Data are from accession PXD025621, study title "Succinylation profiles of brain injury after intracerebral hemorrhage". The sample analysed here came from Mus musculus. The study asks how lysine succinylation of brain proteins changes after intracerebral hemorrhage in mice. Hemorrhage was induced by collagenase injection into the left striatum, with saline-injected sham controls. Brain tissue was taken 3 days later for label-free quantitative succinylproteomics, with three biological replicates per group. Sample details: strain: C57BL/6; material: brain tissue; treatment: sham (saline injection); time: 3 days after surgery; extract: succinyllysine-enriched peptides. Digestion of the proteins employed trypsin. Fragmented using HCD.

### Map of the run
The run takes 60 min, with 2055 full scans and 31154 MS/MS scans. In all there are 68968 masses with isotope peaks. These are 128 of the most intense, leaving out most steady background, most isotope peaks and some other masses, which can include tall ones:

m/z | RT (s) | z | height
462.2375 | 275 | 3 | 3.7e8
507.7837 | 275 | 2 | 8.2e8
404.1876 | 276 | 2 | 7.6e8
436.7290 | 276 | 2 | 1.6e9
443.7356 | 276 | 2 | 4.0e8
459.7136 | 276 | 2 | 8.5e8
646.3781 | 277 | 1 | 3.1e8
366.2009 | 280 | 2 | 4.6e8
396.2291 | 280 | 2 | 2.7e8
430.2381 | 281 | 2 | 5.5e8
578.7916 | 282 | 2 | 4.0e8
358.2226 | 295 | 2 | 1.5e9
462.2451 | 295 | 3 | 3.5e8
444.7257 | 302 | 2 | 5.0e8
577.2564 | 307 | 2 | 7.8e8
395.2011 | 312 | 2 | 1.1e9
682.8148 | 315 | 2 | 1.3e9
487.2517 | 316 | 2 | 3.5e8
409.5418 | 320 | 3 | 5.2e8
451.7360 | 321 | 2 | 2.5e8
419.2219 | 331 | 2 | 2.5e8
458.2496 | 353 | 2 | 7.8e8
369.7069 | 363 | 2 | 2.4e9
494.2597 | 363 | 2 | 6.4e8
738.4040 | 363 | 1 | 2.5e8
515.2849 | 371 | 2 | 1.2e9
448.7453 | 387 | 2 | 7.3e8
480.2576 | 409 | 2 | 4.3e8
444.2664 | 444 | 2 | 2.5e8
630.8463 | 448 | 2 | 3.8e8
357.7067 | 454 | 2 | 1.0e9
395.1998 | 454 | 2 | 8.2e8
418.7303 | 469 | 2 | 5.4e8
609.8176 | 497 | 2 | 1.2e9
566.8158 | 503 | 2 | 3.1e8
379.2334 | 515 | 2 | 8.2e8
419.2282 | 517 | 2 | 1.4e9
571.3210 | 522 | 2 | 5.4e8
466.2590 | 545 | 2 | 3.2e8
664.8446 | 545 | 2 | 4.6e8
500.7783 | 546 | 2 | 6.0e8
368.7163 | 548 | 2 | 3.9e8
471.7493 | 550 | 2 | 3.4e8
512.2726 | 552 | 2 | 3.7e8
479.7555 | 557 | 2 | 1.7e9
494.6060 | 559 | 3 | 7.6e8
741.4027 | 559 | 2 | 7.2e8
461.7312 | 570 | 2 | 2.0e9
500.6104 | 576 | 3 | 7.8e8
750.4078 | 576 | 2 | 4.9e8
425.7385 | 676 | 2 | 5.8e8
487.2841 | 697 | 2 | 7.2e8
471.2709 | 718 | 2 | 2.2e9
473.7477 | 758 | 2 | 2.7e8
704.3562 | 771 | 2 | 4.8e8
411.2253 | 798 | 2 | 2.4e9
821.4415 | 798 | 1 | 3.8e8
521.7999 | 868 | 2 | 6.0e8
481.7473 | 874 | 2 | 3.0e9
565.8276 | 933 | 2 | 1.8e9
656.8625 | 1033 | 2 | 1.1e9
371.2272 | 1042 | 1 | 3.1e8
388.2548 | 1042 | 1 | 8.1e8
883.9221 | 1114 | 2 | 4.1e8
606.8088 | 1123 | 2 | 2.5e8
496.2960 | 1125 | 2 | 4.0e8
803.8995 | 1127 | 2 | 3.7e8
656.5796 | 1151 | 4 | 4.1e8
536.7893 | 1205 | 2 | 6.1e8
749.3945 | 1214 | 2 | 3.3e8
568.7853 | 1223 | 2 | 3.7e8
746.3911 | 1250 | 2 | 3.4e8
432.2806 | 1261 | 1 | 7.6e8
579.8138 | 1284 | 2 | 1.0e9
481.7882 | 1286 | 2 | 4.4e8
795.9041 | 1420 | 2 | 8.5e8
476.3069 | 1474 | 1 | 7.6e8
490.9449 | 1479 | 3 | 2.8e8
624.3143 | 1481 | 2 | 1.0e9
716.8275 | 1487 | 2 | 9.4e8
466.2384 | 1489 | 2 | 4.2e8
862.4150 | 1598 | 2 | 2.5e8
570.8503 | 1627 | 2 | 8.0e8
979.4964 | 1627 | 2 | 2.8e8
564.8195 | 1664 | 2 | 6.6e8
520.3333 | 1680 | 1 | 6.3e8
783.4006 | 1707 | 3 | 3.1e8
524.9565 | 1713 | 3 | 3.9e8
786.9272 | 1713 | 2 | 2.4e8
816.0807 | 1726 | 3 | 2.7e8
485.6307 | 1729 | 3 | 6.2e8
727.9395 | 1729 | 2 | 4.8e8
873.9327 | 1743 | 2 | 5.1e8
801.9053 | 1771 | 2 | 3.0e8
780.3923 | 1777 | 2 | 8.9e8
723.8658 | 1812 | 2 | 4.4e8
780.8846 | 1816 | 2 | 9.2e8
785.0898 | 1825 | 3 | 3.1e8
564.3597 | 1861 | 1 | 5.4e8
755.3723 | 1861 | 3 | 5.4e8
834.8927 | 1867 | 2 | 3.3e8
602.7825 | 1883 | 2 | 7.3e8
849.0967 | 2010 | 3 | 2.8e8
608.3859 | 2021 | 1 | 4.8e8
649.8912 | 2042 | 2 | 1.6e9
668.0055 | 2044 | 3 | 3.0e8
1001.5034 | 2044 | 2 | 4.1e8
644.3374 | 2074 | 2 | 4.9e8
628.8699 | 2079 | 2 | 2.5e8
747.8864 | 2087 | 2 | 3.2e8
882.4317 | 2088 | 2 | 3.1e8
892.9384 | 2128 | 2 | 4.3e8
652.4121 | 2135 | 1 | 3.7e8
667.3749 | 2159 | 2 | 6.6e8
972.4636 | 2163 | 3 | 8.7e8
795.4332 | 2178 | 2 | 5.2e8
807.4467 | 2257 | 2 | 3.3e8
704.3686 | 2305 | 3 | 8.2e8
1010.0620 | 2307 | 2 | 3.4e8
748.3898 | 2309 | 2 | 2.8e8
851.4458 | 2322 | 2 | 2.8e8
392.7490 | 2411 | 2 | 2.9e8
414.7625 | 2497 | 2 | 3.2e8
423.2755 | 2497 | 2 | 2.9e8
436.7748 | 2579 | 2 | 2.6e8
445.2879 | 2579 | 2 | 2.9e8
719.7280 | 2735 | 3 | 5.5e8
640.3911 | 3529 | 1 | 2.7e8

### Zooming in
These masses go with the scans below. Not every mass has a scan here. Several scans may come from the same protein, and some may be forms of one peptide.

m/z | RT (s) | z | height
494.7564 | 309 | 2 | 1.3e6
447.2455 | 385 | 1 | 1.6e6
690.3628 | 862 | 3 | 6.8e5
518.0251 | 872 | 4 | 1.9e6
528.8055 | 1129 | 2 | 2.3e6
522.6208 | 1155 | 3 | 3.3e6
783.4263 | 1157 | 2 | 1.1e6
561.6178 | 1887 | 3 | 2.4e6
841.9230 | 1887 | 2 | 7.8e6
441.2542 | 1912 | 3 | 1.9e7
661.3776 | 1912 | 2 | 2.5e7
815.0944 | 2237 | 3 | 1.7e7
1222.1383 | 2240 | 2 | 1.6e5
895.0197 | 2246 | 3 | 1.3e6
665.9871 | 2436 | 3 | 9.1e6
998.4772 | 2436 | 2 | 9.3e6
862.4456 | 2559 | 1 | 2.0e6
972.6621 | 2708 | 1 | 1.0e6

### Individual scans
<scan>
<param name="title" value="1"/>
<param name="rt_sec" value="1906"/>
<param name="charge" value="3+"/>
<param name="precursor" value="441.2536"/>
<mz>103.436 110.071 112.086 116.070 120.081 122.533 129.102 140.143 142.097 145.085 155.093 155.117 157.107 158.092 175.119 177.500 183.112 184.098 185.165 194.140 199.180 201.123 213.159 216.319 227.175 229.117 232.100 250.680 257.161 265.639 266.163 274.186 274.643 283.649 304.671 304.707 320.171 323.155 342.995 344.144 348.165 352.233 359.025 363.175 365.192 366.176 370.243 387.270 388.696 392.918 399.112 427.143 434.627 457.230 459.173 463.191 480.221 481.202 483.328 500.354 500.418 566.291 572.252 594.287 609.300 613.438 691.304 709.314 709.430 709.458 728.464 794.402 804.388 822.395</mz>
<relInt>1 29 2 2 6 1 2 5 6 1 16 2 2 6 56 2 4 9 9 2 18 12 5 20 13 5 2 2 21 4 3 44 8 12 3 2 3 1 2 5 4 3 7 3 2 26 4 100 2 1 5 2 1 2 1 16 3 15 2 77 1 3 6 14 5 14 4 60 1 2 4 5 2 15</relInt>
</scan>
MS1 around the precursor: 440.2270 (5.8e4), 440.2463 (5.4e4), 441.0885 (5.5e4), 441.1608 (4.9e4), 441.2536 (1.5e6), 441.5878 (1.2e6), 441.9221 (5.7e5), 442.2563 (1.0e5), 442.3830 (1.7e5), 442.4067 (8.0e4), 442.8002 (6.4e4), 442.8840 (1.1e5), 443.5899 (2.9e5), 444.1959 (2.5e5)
Rank 1: HK[+100.0160]DIDILIVR
Certainty: 0.99
From: Isocitrate dehydrogenase [NAD] subunit gamma 1, mitochondrial (Idh3g, P70404)
Annotation: [(110.071, "Imm-H"), (112.086, "Imm-R-NH3"), (157.107, "y1-H2O"), (158.092, "y1-NH3"), (175.119, "y1"), (185.165, "int IV-CO"), (194.140, "y3^2"), (199.180, "int IL-CO"), (201.123, "int DI-CO"), (213.159, "int IV"), (227.175, "int IL"), (229.117, "int DI"), (232.100, "b3-H2O^2"), (250.680, "y4^2"), (257.161, "y2-NH3"), (274.186, "y2"), (344.144, "int K[+100.0160]D"), (348.165, "b2-H2O"), (366.176, "b2"), (370.243, "y3-NH3"), (387.270, "y3"), (457.230, "int K[+100.0160]DI"), (463.191, "b3-H2O"), (481.202, "b3"), (483.328, "y4-NH3"), (500.354, "y4"), (566.291, "a4"), (572.252, "int K[+100.0160]DID"), (594.287, "b4"), (613.438, "y5"), (691.304, "b5-H2O"), (709.314, "b5"), (728.464, "y6"), (794.402, "a6"), (804.388, "b6-H2O"), (822.395, "b6")]

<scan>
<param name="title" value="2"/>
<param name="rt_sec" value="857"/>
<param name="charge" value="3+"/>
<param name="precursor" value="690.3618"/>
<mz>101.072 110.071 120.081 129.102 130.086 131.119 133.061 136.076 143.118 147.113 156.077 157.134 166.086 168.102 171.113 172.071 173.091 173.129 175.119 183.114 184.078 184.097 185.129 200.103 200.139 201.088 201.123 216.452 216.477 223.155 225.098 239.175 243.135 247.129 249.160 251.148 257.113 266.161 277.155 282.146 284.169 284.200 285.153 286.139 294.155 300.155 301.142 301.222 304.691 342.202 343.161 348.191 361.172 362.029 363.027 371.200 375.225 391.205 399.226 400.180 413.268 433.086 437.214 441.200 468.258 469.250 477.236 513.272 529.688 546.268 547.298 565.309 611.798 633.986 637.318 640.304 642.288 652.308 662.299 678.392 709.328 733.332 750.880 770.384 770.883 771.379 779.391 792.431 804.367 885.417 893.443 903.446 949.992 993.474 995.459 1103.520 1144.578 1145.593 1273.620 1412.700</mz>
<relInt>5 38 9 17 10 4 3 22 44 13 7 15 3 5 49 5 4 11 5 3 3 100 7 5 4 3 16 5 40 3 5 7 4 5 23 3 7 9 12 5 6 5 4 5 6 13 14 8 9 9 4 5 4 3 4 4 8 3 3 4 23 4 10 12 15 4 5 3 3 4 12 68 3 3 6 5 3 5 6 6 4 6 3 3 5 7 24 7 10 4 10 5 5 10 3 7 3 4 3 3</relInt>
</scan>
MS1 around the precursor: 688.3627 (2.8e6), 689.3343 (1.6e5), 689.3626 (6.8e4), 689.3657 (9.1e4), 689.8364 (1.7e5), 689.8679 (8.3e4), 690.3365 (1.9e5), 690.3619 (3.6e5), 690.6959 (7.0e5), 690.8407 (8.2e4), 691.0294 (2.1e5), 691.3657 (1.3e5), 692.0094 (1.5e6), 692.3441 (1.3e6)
Rank 1: VALK[+100.0160]GNIETNHNLPPSHK
Certainty: 0.99
From: Isocitrate dehydrogenase [NAD] subunit gamma 1, mitochondrial (Idh3g, P70404)
Annotation: [(110.071, "Imm-H"), (129.102, "y1-H2O"), (130.086, "y1-NH3"), (143.118, "a2"), (147.113, "y1"), (171.113, "b2"), (266.161, "y2-H2O"), (282.146, "int PPS"), (284.169, "y2"), (284.200, "b3"), (285.153, "int GNI"), (371.200, "y3"), (399.226, "int LK[+100.0160]G"), (400.180, "int K[+100.0160]GN"), (468.258, "y4"), (513.272, "y9-H2O^2"), (547.298, "y5-H2O"), (565.309, "y5"), (637.318, "y11^2"), (678.392, "y6"), (750.880, "y13^2"), (770.384, "y14-H2O^2"), (770.883, "y14-NH3^2"), (771.379, "y14-NH3^2 M+1"), (779.391, "y14^2"), (792.431, "y7"), (893.443, "b16^2"), (949.992, "y16^2"), (1144.578, "y10"), (1273.620, "y11")]

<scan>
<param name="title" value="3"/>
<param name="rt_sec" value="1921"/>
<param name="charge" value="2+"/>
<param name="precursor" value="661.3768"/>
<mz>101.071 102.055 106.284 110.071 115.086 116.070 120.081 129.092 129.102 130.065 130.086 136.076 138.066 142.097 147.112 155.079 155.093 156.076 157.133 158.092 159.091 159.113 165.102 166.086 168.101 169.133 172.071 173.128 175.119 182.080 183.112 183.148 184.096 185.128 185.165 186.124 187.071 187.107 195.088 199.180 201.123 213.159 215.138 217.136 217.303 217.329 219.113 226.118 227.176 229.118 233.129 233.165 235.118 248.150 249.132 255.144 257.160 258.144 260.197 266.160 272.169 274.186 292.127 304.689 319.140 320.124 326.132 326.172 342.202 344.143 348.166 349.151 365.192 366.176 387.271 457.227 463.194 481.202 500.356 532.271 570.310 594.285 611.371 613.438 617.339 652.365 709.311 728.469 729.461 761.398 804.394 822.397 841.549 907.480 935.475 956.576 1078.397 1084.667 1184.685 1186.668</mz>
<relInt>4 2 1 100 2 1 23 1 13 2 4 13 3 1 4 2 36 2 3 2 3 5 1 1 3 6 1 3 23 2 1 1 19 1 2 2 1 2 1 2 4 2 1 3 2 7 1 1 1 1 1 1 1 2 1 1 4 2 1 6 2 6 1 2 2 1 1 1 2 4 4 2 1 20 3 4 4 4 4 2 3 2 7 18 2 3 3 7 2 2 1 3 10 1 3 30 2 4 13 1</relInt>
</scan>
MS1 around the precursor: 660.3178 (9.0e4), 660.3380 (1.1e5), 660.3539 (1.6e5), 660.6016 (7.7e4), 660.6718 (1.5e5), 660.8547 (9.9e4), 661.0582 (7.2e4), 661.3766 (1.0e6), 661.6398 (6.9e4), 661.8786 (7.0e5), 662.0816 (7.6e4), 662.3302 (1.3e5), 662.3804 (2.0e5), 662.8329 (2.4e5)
The same neutral mass as scan 1, at another charge and at about the same time. Shared peaks include scan 1's b5, b6, y1, y2, y3, y4, y5 and y6.
Rank 1: HK[+100.0160]DIDILIVR
Certainty: 0.99
From: Isocitrate dehydrogenase [NAD] subunit gamma 1, mitochondrial (Idh3g, P70404)
Annotation: [(110.071, "Imm-H"), (158.092, "y1-NH3"), (175.119, "y1"), (185.165, "int IV-CO"), (199.180, "int IL-CO"), (201.123, "int DI-CO"), (213.159, "int IV"), (227.176, "int IL"), (229.118, "int DI"), (257.160, "y2-NH3"), (274.186, "y2"), (342.202, "int IDI"), (344.143, "int K[+100.0160]D"), (348.166, "b2-H2O"), (349.151, "b2-NH3"), (366.176, "b2"), (387.271, "y3"), (457.227, "int K[+100.0160]DI"), (463.194, "b3-H2O"), (481.202, "b3"), (500.356, "y4"), (594.285, "b4"), (613.438, "y5"), (652.365, "parent-H2O^2"), (709.311, "b5"), (728.469, "y6"), (804.394, "b6-H2O"), (822.397, "b6"), (841.549, "y7"), (907.480, "a7"), (935.475, "b7"), (956.576, "y8"), (1184.685, "y9")]

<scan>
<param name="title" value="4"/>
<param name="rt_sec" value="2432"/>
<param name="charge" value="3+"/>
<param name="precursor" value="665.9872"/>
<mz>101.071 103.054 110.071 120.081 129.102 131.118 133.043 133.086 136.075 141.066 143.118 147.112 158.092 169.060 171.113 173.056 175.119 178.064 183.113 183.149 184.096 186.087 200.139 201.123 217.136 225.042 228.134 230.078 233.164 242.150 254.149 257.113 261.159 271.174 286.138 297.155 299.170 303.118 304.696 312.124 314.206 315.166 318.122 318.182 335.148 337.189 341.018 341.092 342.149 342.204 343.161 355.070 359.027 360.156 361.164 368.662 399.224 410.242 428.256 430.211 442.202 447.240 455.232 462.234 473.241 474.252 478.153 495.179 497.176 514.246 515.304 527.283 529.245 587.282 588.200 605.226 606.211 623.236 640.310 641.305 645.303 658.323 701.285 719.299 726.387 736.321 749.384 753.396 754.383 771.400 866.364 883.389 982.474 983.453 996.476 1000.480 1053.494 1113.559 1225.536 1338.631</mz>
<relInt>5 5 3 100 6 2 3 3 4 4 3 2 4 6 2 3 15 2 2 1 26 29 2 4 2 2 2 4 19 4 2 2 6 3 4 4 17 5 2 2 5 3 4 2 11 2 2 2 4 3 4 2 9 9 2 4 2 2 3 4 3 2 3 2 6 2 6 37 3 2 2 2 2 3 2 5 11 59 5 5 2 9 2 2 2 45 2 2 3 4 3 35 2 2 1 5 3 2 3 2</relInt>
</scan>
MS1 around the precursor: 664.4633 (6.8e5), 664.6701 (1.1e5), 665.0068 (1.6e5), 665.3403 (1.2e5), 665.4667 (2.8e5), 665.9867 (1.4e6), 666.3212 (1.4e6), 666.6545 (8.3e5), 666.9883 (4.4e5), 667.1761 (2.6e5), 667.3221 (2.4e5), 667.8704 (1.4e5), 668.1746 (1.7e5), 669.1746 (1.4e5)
Rank 1: ANIMK[+100.0160]LGDGLFLQC[+57.0215]C[+57.0215]R
Certainty: 0.99
From: Isocitrate dehydrogenase [NAD] subunit gamma 1, mitochondrial (Idh3g, P70404)
Annotation: [(101.071, "Imm-Q"), (120.081, "Imm-F"), (133.043, "Imm-C(cam)"), (143.118, "int LG-CO"), (158.092, "a2"), (169.060, "b2-NH3"), (171.113, "int LG"), (173.056, "int GD"), (175.119, "y1"), (186.087, "b2"), (200.139, "int NI-CO"), (228.134, "int NI"), (230.078, "int GDG"), (233.164, "int LF-CO"), (242.150, "int LQ"), (261.159, "int LF"), (271.174, "a3"), (286.138, "int LGD"), (299.170, "b3"), (312.124, "y4^2"), (314.206, "int K[+100.0160]L-CO"), (318.122, "y2-NH3"), (318.182, "int GLF"), (335.148, "y2"), (342.204, "int K[+100.0160]L"), (343.161, "int LGDG"), (360.156, "int MK[+100.0160]"), (368.662, "y5^2"), (399.224, "int K[+100.0160]LG"), (430.211, "b4"), (442.202, "y6^2"), (473.241, "int IMK[+100.0160]"), (478.153, "y3-NH3"), (495.179, "y3"), (514.246, "int K[+100.0160]LGD"), (587.282, "int NIMK[+100.0160]"), (605.226, "y4-H2O"), (606.211, "y4-NH3"), (623.236, "y4"), (640.310, "b5-H2O"), (658.323, "b5"), (719.299, "y5-NH3"), (736.321, "y5"), (753.396, "b6-H2O"), (754.383, "b6-NH3"), (771.400, "b6"), (866.364, "y6-NH3"), (883.389, "y6"), (983.453, "b9-NH3"), (996.476, "y7"), (1000.480, "b9"), (1053.494, "y8"), (1113.559, "b10"), (1225.536, "y10"), (1338.631, "y11")]

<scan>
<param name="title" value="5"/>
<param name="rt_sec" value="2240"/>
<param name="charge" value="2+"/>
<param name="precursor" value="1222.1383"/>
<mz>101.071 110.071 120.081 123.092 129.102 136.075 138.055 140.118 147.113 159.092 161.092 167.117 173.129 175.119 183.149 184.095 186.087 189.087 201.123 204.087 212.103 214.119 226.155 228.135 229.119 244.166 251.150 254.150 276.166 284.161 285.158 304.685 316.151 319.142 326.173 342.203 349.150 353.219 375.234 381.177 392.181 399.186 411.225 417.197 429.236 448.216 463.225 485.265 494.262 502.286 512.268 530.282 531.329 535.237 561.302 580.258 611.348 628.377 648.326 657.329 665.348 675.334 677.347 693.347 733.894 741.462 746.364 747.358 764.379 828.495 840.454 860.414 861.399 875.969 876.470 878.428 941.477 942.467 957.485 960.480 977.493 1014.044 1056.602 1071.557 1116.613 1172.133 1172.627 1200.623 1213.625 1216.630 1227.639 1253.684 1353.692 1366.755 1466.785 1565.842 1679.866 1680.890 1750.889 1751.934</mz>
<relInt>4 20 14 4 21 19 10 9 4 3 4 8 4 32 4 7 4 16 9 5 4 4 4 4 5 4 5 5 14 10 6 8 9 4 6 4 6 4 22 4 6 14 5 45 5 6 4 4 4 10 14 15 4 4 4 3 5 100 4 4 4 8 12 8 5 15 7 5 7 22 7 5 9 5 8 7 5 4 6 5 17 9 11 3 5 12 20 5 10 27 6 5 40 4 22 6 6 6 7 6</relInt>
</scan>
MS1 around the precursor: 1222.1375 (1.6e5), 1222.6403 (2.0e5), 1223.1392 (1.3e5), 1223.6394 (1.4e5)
Rank 1: TSLDLYANVIHC[+57.0215]K[+100.0160]SLPGVVTR
Certainty: 0.99
From: Isocitrate dehydrogenase [NAD] subunit gamma 1, mitochondrial (Idh3g, P70404)
Annotation: [(110.071, "Imm-H"), (136.075, "Imm-Y"), (161.092, "a2"), (173.129, "int SL-CO"), (175.119, "y1"), (186.087, "int AN"), (189.087, "b2"), (201.123, "int SL"), (214.119, "int NV"), (229.119, "int LD"), (251.150, "int IH"), (254.150, "int PGV"), (276.166, "y2"), (284.161, "b3-H2O"), (285.158, "int ANV"), (316.151, "int K[+100.0160]S"), (342.203, "int LDL"), (349.150, "int YAN"), (353.219, "int PGVV"), (375.234, "y3"), (392.181, "int DLY"), (399.186, "b4-H2O"), (411.225, "int K[+100.0160]SL-H2O"), (417.197, "b4"), (429.236, "int K[+100.0160]SL"), (448.216, "int YANV"), (502.286, "a5"), (512.268, "b5-H2O"), (530.282, "b5"), (531.329, "y5"), (611.348, "y6-NH3"), (628.377, "y6"), (665.348, "a6"), (675.334, "b6-H2O"), (677.347, "y11^2"), (693.347, "b6"), (733.894, "y12^2"), (741.462, "y7"), (746.364, "b7-H2O"), (764.379, "b7"), (828.495, "y8"), (840.454, "y14^2"), (860.414, "b8-H2O"), (861.399, "b8-NH3"), (875.969, "y15^2"), (876.470, "y15^2 M+1"), (878.428, "b8"), (957.485, "y16^2"), (960.480, "b9-NH3"), (977.493, "b9"), (1014.044, "y17^2"), (1056.602, "y9"), (1071.557, "y18^2"), (1213.625, "parent-NH3^2"), (1216.630, "y10"), (1227.639, "b11"), (1353.692, "y11"), (1466.785, "y12"), (1565.842, "y13"), (1679.866, "y14")]

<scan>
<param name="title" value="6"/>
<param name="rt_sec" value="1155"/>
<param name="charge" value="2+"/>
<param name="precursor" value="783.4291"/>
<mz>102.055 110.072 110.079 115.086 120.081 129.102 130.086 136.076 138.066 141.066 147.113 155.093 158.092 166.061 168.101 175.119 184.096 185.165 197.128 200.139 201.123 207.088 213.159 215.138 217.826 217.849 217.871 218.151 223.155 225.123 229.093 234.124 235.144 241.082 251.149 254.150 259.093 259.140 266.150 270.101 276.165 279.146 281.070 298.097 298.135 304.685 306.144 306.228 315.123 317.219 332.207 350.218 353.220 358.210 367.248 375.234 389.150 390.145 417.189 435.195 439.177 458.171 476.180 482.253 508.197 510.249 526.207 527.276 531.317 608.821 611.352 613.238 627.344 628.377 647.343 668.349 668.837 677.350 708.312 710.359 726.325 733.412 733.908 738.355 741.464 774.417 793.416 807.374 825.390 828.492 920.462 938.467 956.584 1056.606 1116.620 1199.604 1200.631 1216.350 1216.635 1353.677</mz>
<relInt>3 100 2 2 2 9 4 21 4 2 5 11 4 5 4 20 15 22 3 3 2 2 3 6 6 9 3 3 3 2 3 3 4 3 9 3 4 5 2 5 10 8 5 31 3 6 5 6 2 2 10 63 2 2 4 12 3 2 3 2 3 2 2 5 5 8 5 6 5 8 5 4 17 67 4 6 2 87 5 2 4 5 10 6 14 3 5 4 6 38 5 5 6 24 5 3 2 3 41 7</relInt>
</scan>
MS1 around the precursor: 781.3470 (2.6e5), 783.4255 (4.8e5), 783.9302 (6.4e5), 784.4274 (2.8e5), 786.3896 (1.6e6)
Compared with scan 5, the neutral mass is about 877.42 Da lighter. Shared peaks include scan 5's y2, y3, y6, y7, y8, y9, y10 and y11^2. Moved by the same mass: scan 5's b11 to 350.218 (b3 here).
Rank 1: VIHC[+57.0215]K[+100.0160]SLPGVVTR
Certainty: 0.90
From: Isocitrate dehydrogenase [NAD] subunit gamma 1, mitochondrial (Idh3g, P70404)
Annotation: [(110.072, "Imm-H"), (158.092, "y1-NH3"), (175.119, "y1"), (185.165, "a2"), (201.123, "int SL"), (213.159, "b2"), (223.155, "int IH-CO"), (251.149, "int IH"), (254.150, "int PGV"), (259.140, "y2-NH3"), (270.101, "int HC[+57.0215]-CO"), (276.165, "y2"), (298.097, "int HC[+57.0215]"), (332.207, "b3-H2O"), (350.218, "b3"), (353.220, "int PGVV"), (358.210, "y3-NH3"), (375.234, "y3"), (389.150, "int C[+57.0215]K[+100.0160]"), (458.171, "int C[+57.0215]K[+100.0160]S-H2O"), (476.180, "int C[+57.0215]K[+100.0160]S"), (482.253, "a4"), (510.249, "b4"), (526.207, "int HC[+57.0215]K[+100.0160]"), (608.821, "y10^2"), (611.352, "y6-NH3"), (613.238, "int HC[+57.0215]K[+100.0160]S"), (628.377, "y6"), (668.349, "y11-H2O^2"), (668.837, "y11-NH3^2"), (677.350, "y11^2"), (738.355, "b5"), (741.464, "y7"), (774.417, "parent-H2O^2"), (807.374, "b6-H2O"), (825.390, "b6"), (828.492, "y8"), (920.462, "b7-H2O"), (938.467, "b7"), (1056.606, "y9"), (1199.604, "y10-NH3"), (1216.635, "y10")]

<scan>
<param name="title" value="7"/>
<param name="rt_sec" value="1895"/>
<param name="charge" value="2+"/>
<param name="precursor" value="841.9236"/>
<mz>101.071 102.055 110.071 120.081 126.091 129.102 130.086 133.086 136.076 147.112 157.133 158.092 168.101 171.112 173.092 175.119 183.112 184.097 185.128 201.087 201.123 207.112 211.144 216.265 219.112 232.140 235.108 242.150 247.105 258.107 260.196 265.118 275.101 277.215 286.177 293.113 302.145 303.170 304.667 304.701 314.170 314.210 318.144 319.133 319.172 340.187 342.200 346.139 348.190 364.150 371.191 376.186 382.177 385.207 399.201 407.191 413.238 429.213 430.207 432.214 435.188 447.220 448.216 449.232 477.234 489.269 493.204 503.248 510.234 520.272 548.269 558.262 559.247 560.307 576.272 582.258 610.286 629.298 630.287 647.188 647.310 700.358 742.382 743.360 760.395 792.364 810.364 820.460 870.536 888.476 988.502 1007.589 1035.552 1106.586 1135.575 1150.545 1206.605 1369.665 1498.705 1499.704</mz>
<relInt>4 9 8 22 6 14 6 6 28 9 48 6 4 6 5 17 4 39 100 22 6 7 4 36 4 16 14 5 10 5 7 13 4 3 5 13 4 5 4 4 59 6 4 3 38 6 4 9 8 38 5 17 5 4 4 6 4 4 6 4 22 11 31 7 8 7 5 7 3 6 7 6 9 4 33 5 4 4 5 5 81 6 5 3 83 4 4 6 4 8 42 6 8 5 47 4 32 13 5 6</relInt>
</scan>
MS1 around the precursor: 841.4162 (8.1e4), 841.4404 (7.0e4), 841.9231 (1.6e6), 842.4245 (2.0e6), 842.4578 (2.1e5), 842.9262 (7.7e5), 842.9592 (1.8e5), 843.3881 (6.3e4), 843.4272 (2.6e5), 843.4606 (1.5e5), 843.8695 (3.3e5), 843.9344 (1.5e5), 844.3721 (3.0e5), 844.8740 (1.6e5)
Rank 1: IAEYAFK[+100.0160]LAQESGR
Certainty: 0.99
From: Isocitrate dehydrogenase [NAD] subunit gamma 1, mitochondrial (Idh3g, P70404)
Annotation: [(101.071, "Imm-Q"), (102.055, "Imm-E"), (120.081, "Imm-F"), (136.076, "Imm-Y"), (157.133, "a2"), (158.092, "y1-NH3"), (173.092, "int AE-CO"), (175.119, "y1"), (185.128, "b2"), (201.087, "int AE"), (207.112, "int YA-CO"), (219.112, "int AF"), (232.140, "y2"), (235.108, "int YA"), (258.107, "int QE"), (265.118, "int EY-CO"), (275.101, "int EY-H2O"), (286.177, "a3"), (293.113, "int EY"), (302.145, "y3-NH3"), (314.170, "b3"), (314.210, "int K[+100.0160]L-CO"), (319.172, "y3"), (342.200, "int K[+100.0160]L"), (346.139, "int AEY-H2O"), (348.190, "int FK[+100.0160]-CO"), (364.150, "int AEY"), (376.186, "int FK[+100.0160]"), (382.177, "int YAF"), (413.238, "int K[+100.0160]LA"), (430.207, "y4-H2O"), (435.188, "int AEYA"), (447.220, "int AFK[+100.0160]"), (448.216, "y4"), (477.234, "b4"), (489.269, "int FK[+100.0160]L"), (520.272, "a5"), (548.269, "b5"), (558.262, "y5-H2O"), (559.247, "y5-NH3"), (560.307, "int AFK[+100.0160]L"), (576.272, "y5"), (610.286, "int YAFK[+100.0160]"), (629.298, "y6-H2O"), (630.287, "y6-NH3"), (647.310, "y6"), (742.382, "y7-H2O"), (743.360, "y7-NH3"), (760.395, "y7"), (988.502, "y8"), (1135.575, "y9"), (1206.605, "y10"), (1369.665, "y11"), (1498.705, "y12"), (1499.704, "y12 M+1")]

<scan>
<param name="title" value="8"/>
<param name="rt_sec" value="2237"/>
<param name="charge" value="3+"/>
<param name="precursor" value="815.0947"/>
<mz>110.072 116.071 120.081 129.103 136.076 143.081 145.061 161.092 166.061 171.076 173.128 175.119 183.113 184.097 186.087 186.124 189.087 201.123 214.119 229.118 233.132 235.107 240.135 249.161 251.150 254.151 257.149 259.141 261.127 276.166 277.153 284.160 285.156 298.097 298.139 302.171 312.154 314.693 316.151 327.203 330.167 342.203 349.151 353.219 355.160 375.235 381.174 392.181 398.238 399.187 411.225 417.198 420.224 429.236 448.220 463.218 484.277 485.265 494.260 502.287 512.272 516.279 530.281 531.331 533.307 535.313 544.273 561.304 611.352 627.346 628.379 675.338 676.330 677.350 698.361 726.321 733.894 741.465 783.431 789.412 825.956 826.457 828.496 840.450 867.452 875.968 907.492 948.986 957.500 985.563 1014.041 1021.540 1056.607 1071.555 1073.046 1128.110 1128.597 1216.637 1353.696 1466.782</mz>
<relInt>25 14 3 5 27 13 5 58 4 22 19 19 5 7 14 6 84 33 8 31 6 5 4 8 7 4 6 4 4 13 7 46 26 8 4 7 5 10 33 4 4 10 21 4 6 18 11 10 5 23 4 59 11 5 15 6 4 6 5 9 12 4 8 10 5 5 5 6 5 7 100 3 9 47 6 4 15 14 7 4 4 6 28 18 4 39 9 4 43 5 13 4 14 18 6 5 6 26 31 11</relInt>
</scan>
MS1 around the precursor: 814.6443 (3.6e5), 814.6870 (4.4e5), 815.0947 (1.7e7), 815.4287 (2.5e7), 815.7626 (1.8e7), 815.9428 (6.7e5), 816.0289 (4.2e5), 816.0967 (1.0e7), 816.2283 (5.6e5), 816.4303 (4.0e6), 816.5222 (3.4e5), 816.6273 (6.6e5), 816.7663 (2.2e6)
The same neutral mass as scan 5, in a different charge state and at about the same time. Recurring here: scan 5's y11^2, y12, y12^2, y14^2, y15^2, y16^2, y17^2 and y18^2.
Rank 1: TSLDLYANVIHC[+57.0215]K[+100.0160]SLPGVVTR
Certainty: 0.99
From: Isocitrate dehydrogenase [NAD] subunit gamma 1, mitochondrial (Idh3g, P70404)
Annotation: [(110.072, "Imm-H"), (136.076, "Imm-Y"), (161.092, "a2"), (171.076, "b2-H2O"), (173.128, "int SL-CO"), (175.119, "y1"), (183.113, "int SL-H2O"), (186.087, "int AN"), (186.124, "int NV-CO"), (189.087, "b2"), (201.123, "int SL"), (214.119, "int NV"), (229.118, "int LD"), (235.107, "int YA"), (249.161, "int LY-CO"), (251.150, "int IH"), (254.151, "int PGV"), (259.141, "y2-NH3"), (276.166, "y2"), (277.153, "int LY"), (284.160, "b3-H2O"), (285.156, "int ANV"), (298.097, "int HC[+57.0215]"), (298.139, "int K[+100.0160]S-H2O"), (302.171, "b3"), (314.693, "y6^2"), (316.151, "int K[+100.0160]S"), (327.203, "int NVI"), (342.203, "int LDL"), (349.151, "int YAN"), (353.219, "int PGVV"), (375.235, "y3"), (392.181, "int DLY"), (398.238, "int ANVI"), (399.187, "b4-H2O"), (411.225, "int K[+100.0160]SL-H2O"), (417.198, "b4"), (429.236, "int K[+100.0160]SL"), (448.220, "int YANV"), (463.218, "int DLYA"), (502.287, "a5"), (512.272, "b5-H2O"), (530.281, "b5"), (531.331, "y5"), (611.352, "y6-NH3"), (628.379, "y6"), (675.338, "b6-H2O"), (677.350, "y11^2"), (733.894, "y12^2"), (741.465, "y7"), (783.431, "y13^2"), (828.496, "y8"), (840.450, "y14^2"), (867.452, "y15-NH3^2"), (875.968, "y15^2"), (948.986, "y16-NH3^2"), (957.500, "y16^2"), (1014.041, "y17^2"), (1056.607, "y9"), (1071.555, "y18^2"), (1216.637, "y10"), (1353.696, "y11"), (1466.782, "y12")]

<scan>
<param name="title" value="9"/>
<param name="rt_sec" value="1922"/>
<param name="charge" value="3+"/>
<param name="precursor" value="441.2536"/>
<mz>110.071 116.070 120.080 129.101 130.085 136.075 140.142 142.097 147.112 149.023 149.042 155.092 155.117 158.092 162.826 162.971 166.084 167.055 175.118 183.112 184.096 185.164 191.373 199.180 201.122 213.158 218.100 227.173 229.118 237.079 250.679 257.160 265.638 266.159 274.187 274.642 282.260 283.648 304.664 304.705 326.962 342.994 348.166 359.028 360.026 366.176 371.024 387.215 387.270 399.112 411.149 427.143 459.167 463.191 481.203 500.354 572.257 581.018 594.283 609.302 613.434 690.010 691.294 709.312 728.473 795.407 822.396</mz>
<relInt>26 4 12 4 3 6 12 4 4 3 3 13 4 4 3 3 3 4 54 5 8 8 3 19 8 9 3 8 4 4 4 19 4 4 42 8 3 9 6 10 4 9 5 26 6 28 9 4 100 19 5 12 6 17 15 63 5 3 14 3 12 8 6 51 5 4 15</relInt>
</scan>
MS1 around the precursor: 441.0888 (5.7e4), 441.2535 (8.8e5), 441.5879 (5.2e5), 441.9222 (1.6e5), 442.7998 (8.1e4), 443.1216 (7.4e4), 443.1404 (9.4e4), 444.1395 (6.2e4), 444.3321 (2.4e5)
The same precursor as scan 1 and at about the same time. The peaks in common include scan 1's b5, b6, y1, y2, y3, y4, y4^2 and y5.
Rank 1: HK[+100.0160]DIDILIVR
Certainty: 0.99
From: Isocitrate dehydrogenase [NAD] subunit gamma 1, mitochondrial (Idh3g, P70404)
Annotation: [(110.071, "Imm-H"), (158.092, "y1-NH3"), (175.118, "y1"), (185.164, "int IV-CO"), (199.180, "int IL-CO"), (201.122, "int DI-CO"), (213.158, "int IV"), (227.173, "int IL"), (229.118, "int DI"), (250.679, "y4^2"), (257.160, "y2-NH3"), (274.187, "y2"), (348.166, "b2-H2O"), (366.176, "b2"), (387.270, "y3"), (463.191, "b3-H2O"), (481.203, "b3"), (500.354, "y4"), (572.257, "int K[+100.0160]DID"), (594.283, "b4"), (613.434, "y5"), (709.312, "b5"), (822.396, "b6")]

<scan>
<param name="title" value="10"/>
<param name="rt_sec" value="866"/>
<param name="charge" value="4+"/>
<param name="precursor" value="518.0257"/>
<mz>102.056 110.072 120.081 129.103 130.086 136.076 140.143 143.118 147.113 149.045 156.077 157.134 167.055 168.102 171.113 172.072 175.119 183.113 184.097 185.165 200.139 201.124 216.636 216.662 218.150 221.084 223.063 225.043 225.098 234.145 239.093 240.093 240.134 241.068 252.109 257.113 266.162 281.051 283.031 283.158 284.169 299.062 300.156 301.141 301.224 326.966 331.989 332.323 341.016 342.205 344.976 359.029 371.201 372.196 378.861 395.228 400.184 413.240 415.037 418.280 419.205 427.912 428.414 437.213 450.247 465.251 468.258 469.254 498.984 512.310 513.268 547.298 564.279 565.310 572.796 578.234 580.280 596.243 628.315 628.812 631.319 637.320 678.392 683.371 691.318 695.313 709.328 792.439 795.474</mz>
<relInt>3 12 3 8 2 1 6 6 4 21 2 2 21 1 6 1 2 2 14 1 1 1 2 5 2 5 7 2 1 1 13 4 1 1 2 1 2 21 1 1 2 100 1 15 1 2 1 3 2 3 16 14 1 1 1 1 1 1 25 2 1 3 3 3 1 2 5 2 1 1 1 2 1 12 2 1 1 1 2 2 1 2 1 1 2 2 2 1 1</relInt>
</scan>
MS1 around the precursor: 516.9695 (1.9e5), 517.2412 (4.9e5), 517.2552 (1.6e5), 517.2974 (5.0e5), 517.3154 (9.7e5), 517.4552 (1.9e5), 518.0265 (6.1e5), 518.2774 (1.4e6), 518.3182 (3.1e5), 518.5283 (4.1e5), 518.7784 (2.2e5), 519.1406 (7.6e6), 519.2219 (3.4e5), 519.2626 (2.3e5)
Same neutral mass as scan 2, in a different charge state and at about the same time. Shared peaks include scan 2's y1, y2, y3, y4, y5, y6, y7 and y11^2.
Rank 1: VALK[+100.0160]GNIETNHNLPPSHK
Certainty: 0.99
From: Isocitrate dehydrogenase [NAD] subunit gamma 1, mitochondrial (Idh3g, P70404)
Annotation: [(102.056, "Imm-E"), (110.072, "Imm-H"), (129.103, "y1-H2O"), (130.086, "y1-NH3"), (143.118, "a2"), (147.113, "y1"), (171.113, "b2"), (266.162, "y2-H2O"), (283.158, "y5^2"), (284.169, "y2"), (371.201, "y3"), (450.247, "y4-H2O"), (465.251, "y8^2"), (468.258, "y4"), (512.310, "b4"), (513.268, "y9-H2O^2"), (547.298, "y5-H2O"), (564.279, "y10-NH3^2"), (565.310, "y5"), (572.796, "y10^2"), (628.315, "y11-H2O^2"), (628.812, "y11-NH3^2"), (637.320, "y11^2"), (678.392, "y6"), (683.371, "b6"), (792.439, "y7")]

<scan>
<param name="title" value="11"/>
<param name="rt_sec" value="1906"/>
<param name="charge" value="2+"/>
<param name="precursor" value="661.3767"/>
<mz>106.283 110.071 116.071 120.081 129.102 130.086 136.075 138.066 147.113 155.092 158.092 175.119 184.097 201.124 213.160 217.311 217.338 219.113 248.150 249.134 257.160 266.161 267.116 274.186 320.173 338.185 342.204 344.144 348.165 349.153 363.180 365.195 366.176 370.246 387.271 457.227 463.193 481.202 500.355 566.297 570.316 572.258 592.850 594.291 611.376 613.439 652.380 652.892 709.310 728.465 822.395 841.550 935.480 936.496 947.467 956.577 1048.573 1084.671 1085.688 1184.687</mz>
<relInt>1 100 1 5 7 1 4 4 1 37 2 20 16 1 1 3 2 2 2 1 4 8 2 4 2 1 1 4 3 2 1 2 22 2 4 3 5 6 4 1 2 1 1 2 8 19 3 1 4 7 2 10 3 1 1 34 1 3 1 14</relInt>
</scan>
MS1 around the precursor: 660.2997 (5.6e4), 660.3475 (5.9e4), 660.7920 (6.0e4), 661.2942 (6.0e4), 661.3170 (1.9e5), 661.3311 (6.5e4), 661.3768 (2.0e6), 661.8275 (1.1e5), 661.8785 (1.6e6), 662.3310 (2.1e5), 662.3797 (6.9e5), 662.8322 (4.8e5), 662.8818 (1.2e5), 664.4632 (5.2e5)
Same neutral mass as scan 1, in a different charge state and at about the same time. Shared peaks include scan 1's b5, b6, y1, y2, y3, y4, y5 and y6.
Rank 1: HK[+100.0160]DIDILIVR
Certainty: 0.99
From: Isocitrate dehydrogenase [NAD] subunit gamma 1, mitochondrial (Idh3g, P70404)
Annotation: [(110.071, "Imm-H"), (158.092, "y1-NH3"), (175.119, "y1"), (213.160, "int IV"), (257.160, "y2-NH3"), (274.186, "y2"), (338.185, "a2"), (342.204, "int IDI"), (344.144, "int K[+100.0160]D"), (348.165, "b2-H2O"), (349.153, "b2-NH3"), (366.176, "b2"), (370.246, "y3-NH3"), (387.271, "y3"), (457.227, "int K[+100.0160]DI"), (463.193, "b3-H2O"), (481.202, "b3"), (500.355, "y4"), (566.297, "a4"), (572.258, "int K[+100.0160]DID"), (592.850, "y9^2"), (594.291, "b4"), (613.439, "y5"), (709.310, "b5"), (728.465, "y6"), (822.395, "b6"), (841.550, "y7"), (935.480, "b7"), (956.577, "y8"), (1048.573, "b8"), (1184.687, "y9")]

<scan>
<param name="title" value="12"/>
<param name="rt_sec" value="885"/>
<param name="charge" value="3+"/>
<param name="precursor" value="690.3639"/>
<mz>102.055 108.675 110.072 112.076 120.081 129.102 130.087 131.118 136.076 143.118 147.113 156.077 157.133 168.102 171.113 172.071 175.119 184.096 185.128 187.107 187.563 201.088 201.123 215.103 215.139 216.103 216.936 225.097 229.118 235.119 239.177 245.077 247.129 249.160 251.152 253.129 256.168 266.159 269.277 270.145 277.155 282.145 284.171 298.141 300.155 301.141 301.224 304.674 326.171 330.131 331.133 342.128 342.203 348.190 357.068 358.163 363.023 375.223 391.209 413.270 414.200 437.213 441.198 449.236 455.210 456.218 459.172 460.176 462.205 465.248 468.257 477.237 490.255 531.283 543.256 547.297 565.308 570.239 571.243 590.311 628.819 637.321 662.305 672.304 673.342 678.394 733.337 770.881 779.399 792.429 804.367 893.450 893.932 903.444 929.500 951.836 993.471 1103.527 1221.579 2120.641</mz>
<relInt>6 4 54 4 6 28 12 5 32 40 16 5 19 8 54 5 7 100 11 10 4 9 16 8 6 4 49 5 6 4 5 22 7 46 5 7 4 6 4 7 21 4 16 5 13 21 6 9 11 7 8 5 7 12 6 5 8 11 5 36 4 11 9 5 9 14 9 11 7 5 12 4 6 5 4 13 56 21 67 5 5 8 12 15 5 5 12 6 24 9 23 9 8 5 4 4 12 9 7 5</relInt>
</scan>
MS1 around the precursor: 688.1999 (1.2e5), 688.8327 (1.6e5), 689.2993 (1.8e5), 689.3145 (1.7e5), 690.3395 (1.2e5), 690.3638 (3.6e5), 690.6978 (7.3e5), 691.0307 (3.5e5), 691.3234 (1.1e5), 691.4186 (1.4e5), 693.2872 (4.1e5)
Same neutral mass as scan 10, in a different charge state and at about the same time. The peaks in common include that scan's y1, y2, y4, y5, y6, y7, y8^2 and y11^2.
Rank 1: VALK[+100.0160]GNIETNHNLPPSHK
Certainty: 0.99
From: Isocitrate dehydrogenase [NAD] subunit gamma 1, mitochondrial (Idh3g, P70404)
Annotation: [(102.055, "Imm-E"), (110.072, "Imm-H"), (129.102, "y1-H2O"), (130.087, "y1-NH3"), (143.118, "a2"), (147.113, "y1"), (171.113, "b2"), (266.159, "y2-H2O"), (282.145, "int PPS"), (284.171, "y2"), (414.200, "int GNIE"), (465.248, "y8^2"), (468.257, "y4"), (547.297, "y5-H2O"), (565.308, "y5"), (637.321, "y11^2"), (678.394, "y6"), (770.881, "y14-NH3^2"), (779.399, "y14^2"), (792.429, "y7"), (893.450, "b16^2"), (929.500, "y8")]

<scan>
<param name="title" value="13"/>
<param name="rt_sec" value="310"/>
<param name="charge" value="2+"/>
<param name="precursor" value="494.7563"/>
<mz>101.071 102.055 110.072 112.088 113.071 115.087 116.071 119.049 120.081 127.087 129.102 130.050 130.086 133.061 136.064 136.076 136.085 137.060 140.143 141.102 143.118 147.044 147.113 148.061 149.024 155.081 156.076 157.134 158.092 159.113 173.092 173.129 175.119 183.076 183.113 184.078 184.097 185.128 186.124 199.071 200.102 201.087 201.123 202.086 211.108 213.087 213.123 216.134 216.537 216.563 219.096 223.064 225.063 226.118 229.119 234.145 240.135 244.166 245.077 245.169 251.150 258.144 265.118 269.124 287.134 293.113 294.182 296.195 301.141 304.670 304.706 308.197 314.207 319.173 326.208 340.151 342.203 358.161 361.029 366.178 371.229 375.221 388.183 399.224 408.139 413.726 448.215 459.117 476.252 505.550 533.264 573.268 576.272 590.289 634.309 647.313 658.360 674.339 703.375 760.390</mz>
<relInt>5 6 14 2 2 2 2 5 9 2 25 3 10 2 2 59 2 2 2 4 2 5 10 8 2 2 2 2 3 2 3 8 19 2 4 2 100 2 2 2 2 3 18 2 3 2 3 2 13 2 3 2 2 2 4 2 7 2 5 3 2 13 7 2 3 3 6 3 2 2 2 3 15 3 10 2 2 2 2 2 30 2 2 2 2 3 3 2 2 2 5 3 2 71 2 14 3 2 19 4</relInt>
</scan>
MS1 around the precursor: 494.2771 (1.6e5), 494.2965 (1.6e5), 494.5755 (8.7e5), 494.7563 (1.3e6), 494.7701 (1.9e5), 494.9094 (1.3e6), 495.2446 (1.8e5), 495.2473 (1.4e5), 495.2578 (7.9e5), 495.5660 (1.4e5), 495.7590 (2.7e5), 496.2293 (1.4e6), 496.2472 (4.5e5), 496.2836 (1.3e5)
Rank 1: K[+100.0160]LAQESGR
Certainty: 0.40
Could also be: something unlisted, 0.60
From: Isocitrate dehydrogenase [NAD] subunit gamma 1, mitochondrial (Idh3g, P70404), if the peptide is right
Annotation: [(101.071, "Imm-Q"), (102.055, "Imm-E"), (112.088, "Imm-R-NH3"), (158.092, "y1-NH3"), (175.119, "y1"), (201.123, "a1"), (314.207, "a2"), (319.173, "y3"), (342.203, "b2"), (448.215, "y4"), (576.272, "y5"), (647.313, "y6"), (760.390, "y7")]

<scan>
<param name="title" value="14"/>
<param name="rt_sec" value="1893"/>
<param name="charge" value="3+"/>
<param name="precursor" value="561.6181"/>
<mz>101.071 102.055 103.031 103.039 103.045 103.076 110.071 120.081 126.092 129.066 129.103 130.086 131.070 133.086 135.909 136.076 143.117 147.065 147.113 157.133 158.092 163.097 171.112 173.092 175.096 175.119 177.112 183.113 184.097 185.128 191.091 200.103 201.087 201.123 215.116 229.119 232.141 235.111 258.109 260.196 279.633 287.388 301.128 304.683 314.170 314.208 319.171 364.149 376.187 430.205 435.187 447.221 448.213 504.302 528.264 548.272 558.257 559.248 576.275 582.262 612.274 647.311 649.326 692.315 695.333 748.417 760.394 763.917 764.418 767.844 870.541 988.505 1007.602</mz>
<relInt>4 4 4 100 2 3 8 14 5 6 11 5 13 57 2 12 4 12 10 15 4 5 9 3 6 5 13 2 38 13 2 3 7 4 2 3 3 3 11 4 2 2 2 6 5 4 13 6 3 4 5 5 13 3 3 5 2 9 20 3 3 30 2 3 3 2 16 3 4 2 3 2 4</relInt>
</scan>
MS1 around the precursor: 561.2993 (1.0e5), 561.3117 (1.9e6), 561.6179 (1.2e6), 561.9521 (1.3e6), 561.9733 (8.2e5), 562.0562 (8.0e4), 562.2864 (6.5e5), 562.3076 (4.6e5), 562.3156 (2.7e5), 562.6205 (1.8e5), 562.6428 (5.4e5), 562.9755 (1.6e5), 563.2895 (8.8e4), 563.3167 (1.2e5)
The same neutral mass as scan 7, in a different charge state and at about the same time. Shared peaks include that scan's y1, y2, y3, y4, y5, y6, y7 and y8.
Rank 1: IAEYAFK[+100.0160]LAQESGR
Certainty: 0.99
From: Isocitrate dehydrogenase [NAD] subunit gamma 1, mitochondrial (Idh3g, P70404)
Annotation: [(101.071, "Imm-Q"), (102.055, "Imm-E"), (120.081, "Imm-F"), (136.076, "Imm-Y"), (157.133, "a2"), (158.092, "y1-NH3"), (175.119, "y1"), (185.128, "b2"), (215.116, "y2-NH3"), (232.141, "y2"), (279.633, "y5-H2O^2"), (314.170, "b3"), (319.171, "y3"), (364.149, "int AEY"), (430.205, "y4-H2O"), (435.187, "int AEYA"), (447.221, "int AFK[+100.0160]"), (448.213, "y4"), (548.272, "b5"), (558.257, "y5-H2O"), (559.248, "y5-NH3"), (576.275, "y5"), (647.311, "y6"), (695.333, "b6"), (760.394, "y7"), (988.505, "y8")]

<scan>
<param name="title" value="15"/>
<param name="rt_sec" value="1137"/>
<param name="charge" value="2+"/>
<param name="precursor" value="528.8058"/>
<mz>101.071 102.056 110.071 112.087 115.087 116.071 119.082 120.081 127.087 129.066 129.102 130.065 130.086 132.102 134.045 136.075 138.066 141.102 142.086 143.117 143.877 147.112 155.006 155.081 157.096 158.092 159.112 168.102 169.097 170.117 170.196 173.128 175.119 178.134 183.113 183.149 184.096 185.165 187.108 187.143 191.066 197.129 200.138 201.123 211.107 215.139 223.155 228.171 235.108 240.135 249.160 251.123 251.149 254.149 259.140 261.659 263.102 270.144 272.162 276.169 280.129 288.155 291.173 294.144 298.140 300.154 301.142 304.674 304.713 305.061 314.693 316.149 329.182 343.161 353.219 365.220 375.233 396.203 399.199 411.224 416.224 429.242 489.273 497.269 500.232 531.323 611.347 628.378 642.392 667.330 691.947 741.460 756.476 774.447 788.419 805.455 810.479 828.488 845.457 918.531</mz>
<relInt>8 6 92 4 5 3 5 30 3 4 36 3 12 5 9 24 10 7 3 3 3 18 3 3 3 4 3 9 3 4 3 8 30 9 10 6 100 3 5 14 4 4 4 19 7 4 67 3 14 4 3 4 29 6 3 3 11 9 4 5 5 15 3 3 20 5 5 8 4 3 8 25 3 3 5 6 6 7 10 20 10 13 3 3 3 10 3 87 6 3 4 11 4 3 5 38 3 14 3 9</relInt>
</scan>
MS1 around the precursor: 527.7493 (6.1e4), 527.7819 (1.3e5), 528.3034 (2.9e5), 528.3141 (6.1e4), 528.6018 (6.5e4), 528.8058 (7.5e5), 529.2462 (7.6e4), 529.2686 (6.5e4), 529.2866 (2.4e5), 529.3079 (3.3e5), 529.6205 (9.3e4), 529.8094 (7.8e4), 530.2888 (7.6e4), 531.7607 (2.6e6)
Relative to scan 6, this peptide measures about 509.25 Da lighter. Shared peaks include scan 6's y1, y2, y3, y6, y7 and y8. Shifted by that mass: scan 6's b6 to 316.149 (b2 here).
Rank 1: K[+100.0160]SLPGVVTR
Certainty: 0.90
From: Isocitrate dehydrogenase [NAD] subunit gamma 1, mitochondrial (Idh3g, P70404)
Annotation: [(112.087, "Imm-R-NH3"), (158.092, "y1-NH3"), (175.119, "y1"), (201.123, "a1"), (254.149, "int PGV"), (259.140, "y2-NH3"), (276.169, "y2"), (288.155, "a2"), (298.140, "b2-H2O"), (314.693, "y6^2"), (316.149, "b2"), (353.219, "int PGVV"), (375.233, "y3"), (411.224, "b3-H2O"), (531.323, "y5"), (611.347, "y6-NH3"), (628.378, "y6"), (741.460, "y7"), (810.479, "y8-H2O"), (828.488, "y8")]

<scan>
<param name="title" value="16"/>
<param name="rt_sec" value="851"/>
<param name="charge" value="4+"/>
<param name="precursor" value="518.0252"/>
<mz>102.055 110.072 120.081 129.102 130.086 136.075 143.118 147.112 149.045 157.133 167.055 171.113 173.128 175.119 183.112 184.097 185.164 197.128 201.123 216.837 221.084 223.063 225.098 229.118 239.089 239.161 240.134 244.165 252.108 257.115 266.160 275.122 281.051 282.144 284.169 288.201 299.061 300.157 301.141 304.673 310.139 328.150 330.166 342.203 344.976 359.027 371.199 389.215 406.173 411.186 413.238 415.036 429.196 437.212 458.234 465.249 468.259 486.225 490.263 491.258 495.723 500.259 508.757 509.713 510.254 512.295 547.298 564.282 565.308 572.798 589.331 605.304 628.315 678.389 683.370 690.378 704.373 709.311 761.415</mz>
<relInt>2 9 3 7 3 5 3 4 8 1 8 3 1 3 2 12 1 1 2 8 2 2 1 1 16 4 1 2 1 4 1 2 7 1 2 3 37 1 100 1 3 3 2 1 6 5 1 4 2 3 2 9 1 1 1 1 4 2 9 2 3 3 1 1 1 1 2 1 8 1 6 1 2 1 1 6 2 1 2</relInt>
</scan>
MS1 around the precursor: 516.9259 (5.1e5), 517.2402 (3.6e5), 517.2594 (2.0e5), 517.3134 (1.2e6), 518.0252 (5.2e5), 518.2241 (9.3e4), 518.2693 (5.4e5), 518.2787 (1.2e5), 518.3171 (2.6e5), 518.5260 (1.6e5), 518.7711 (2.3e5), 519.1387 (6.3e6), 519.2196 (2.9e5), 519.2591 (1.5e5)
The same neutral mass as scan 12, at another charge. The peaks in common include that scan's b2, y1, y2, y4, y5, y6 and y8^2.
Rank 1: VALK[+100.0160]GNIETNHNLPPSHK
Certainty: 0.90
From: Isocitrate dehydrogenase [NAD] subunit gamma 1, mitochondrial (Idh3g, P70404)
Annotation: [(102.055, "Imm-E"), (110.072, "Imm-H"), (129.102, "y1-H2O"), (130.086, "y1-NH3"), (143.118, "a2"), (147.112, "y1"), (171.113, "b2"), (266.160, "y2-H2O"), (284.169, "y2"), (371.199, "y3"), (465.249, "y8^2"), (468.259, "y4"), (547.298, "y5-H2O"), (564.282, "y10-NH3^2"), (565.308, "y5"), (572.798, "y10^2"), (628.315, "y11-H2O^2"), (678.389, "y6"), (683.370, "b6")]

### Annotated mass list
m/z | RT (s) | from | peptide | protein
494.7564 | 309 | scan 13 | K[+100.0160]LAQESGR (only a guess) | Idh3g, if the peptide is right
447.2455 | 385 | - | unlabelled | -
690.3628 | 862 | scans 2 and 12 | VALK[+100.0160]GNIETNHNLPPSHK | Idh3g
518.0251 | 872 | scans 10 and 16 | VALK[+100.0160]GNIETNHNLPPSHK | Idh3g
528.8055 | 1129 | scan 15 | K[+100.0160]SLPGVVTR | Idh3g
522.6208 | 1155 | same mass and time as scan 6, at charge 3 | VIHC[+57.0215]K[+100.0160]SLPGVVTR | Idh3g
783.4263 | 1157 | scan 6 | VIHC[+57.0215]K[+100.0160]SLPGVVTR | Idh3g
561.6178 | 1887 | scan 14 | IAEYAFK[+100.0160]LAQESGR | Idh3g
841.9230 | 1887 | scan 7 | IAEYAFK[+100.0160]LAQESGR | Idh3g
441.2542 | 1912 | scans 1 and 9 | HK[+100.0160]DIDILIVR | Idh3g
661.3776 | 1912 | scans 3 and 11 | HK[+100.0160]DIDILIVR | Idh3g
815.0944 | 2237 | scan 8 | TSLDLYANVIHC[+57.0215]K[+100.0160]SLPGVVTR | Idh3g
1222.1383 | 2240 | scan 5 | TSLDLYANVIHC[+57.0215]K[+100.0160]SLPGVVTR | Idh3g
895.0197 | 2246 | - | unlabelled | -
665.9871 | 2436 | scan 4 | ANIMK[+100.0160]LGDGLFLQC[+57.0215]C[+57.0215]R | Idh3g
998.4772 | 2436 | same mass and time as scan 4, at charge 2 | ANIMK[+100.0160]LGDGLFLQC[+57.0215]C[+57.0215]R | Idh3g
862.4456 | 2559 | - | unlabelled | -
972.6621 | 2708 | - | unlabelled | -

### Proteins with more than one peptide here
- Scans 1, 2, 3, 4, 5, 6, 7, 8, 9, 10, 11, 12, 14, 15 and 16: 7 peptides of Isocitrate dehydrogenase [NAD] subunit gamma 1, mitochondrial (Idh3g, P70404). These scans cover residues 112-129, 137-167, 200-213 and 222-237 of its 393 residues. Scan 13 may belong here too.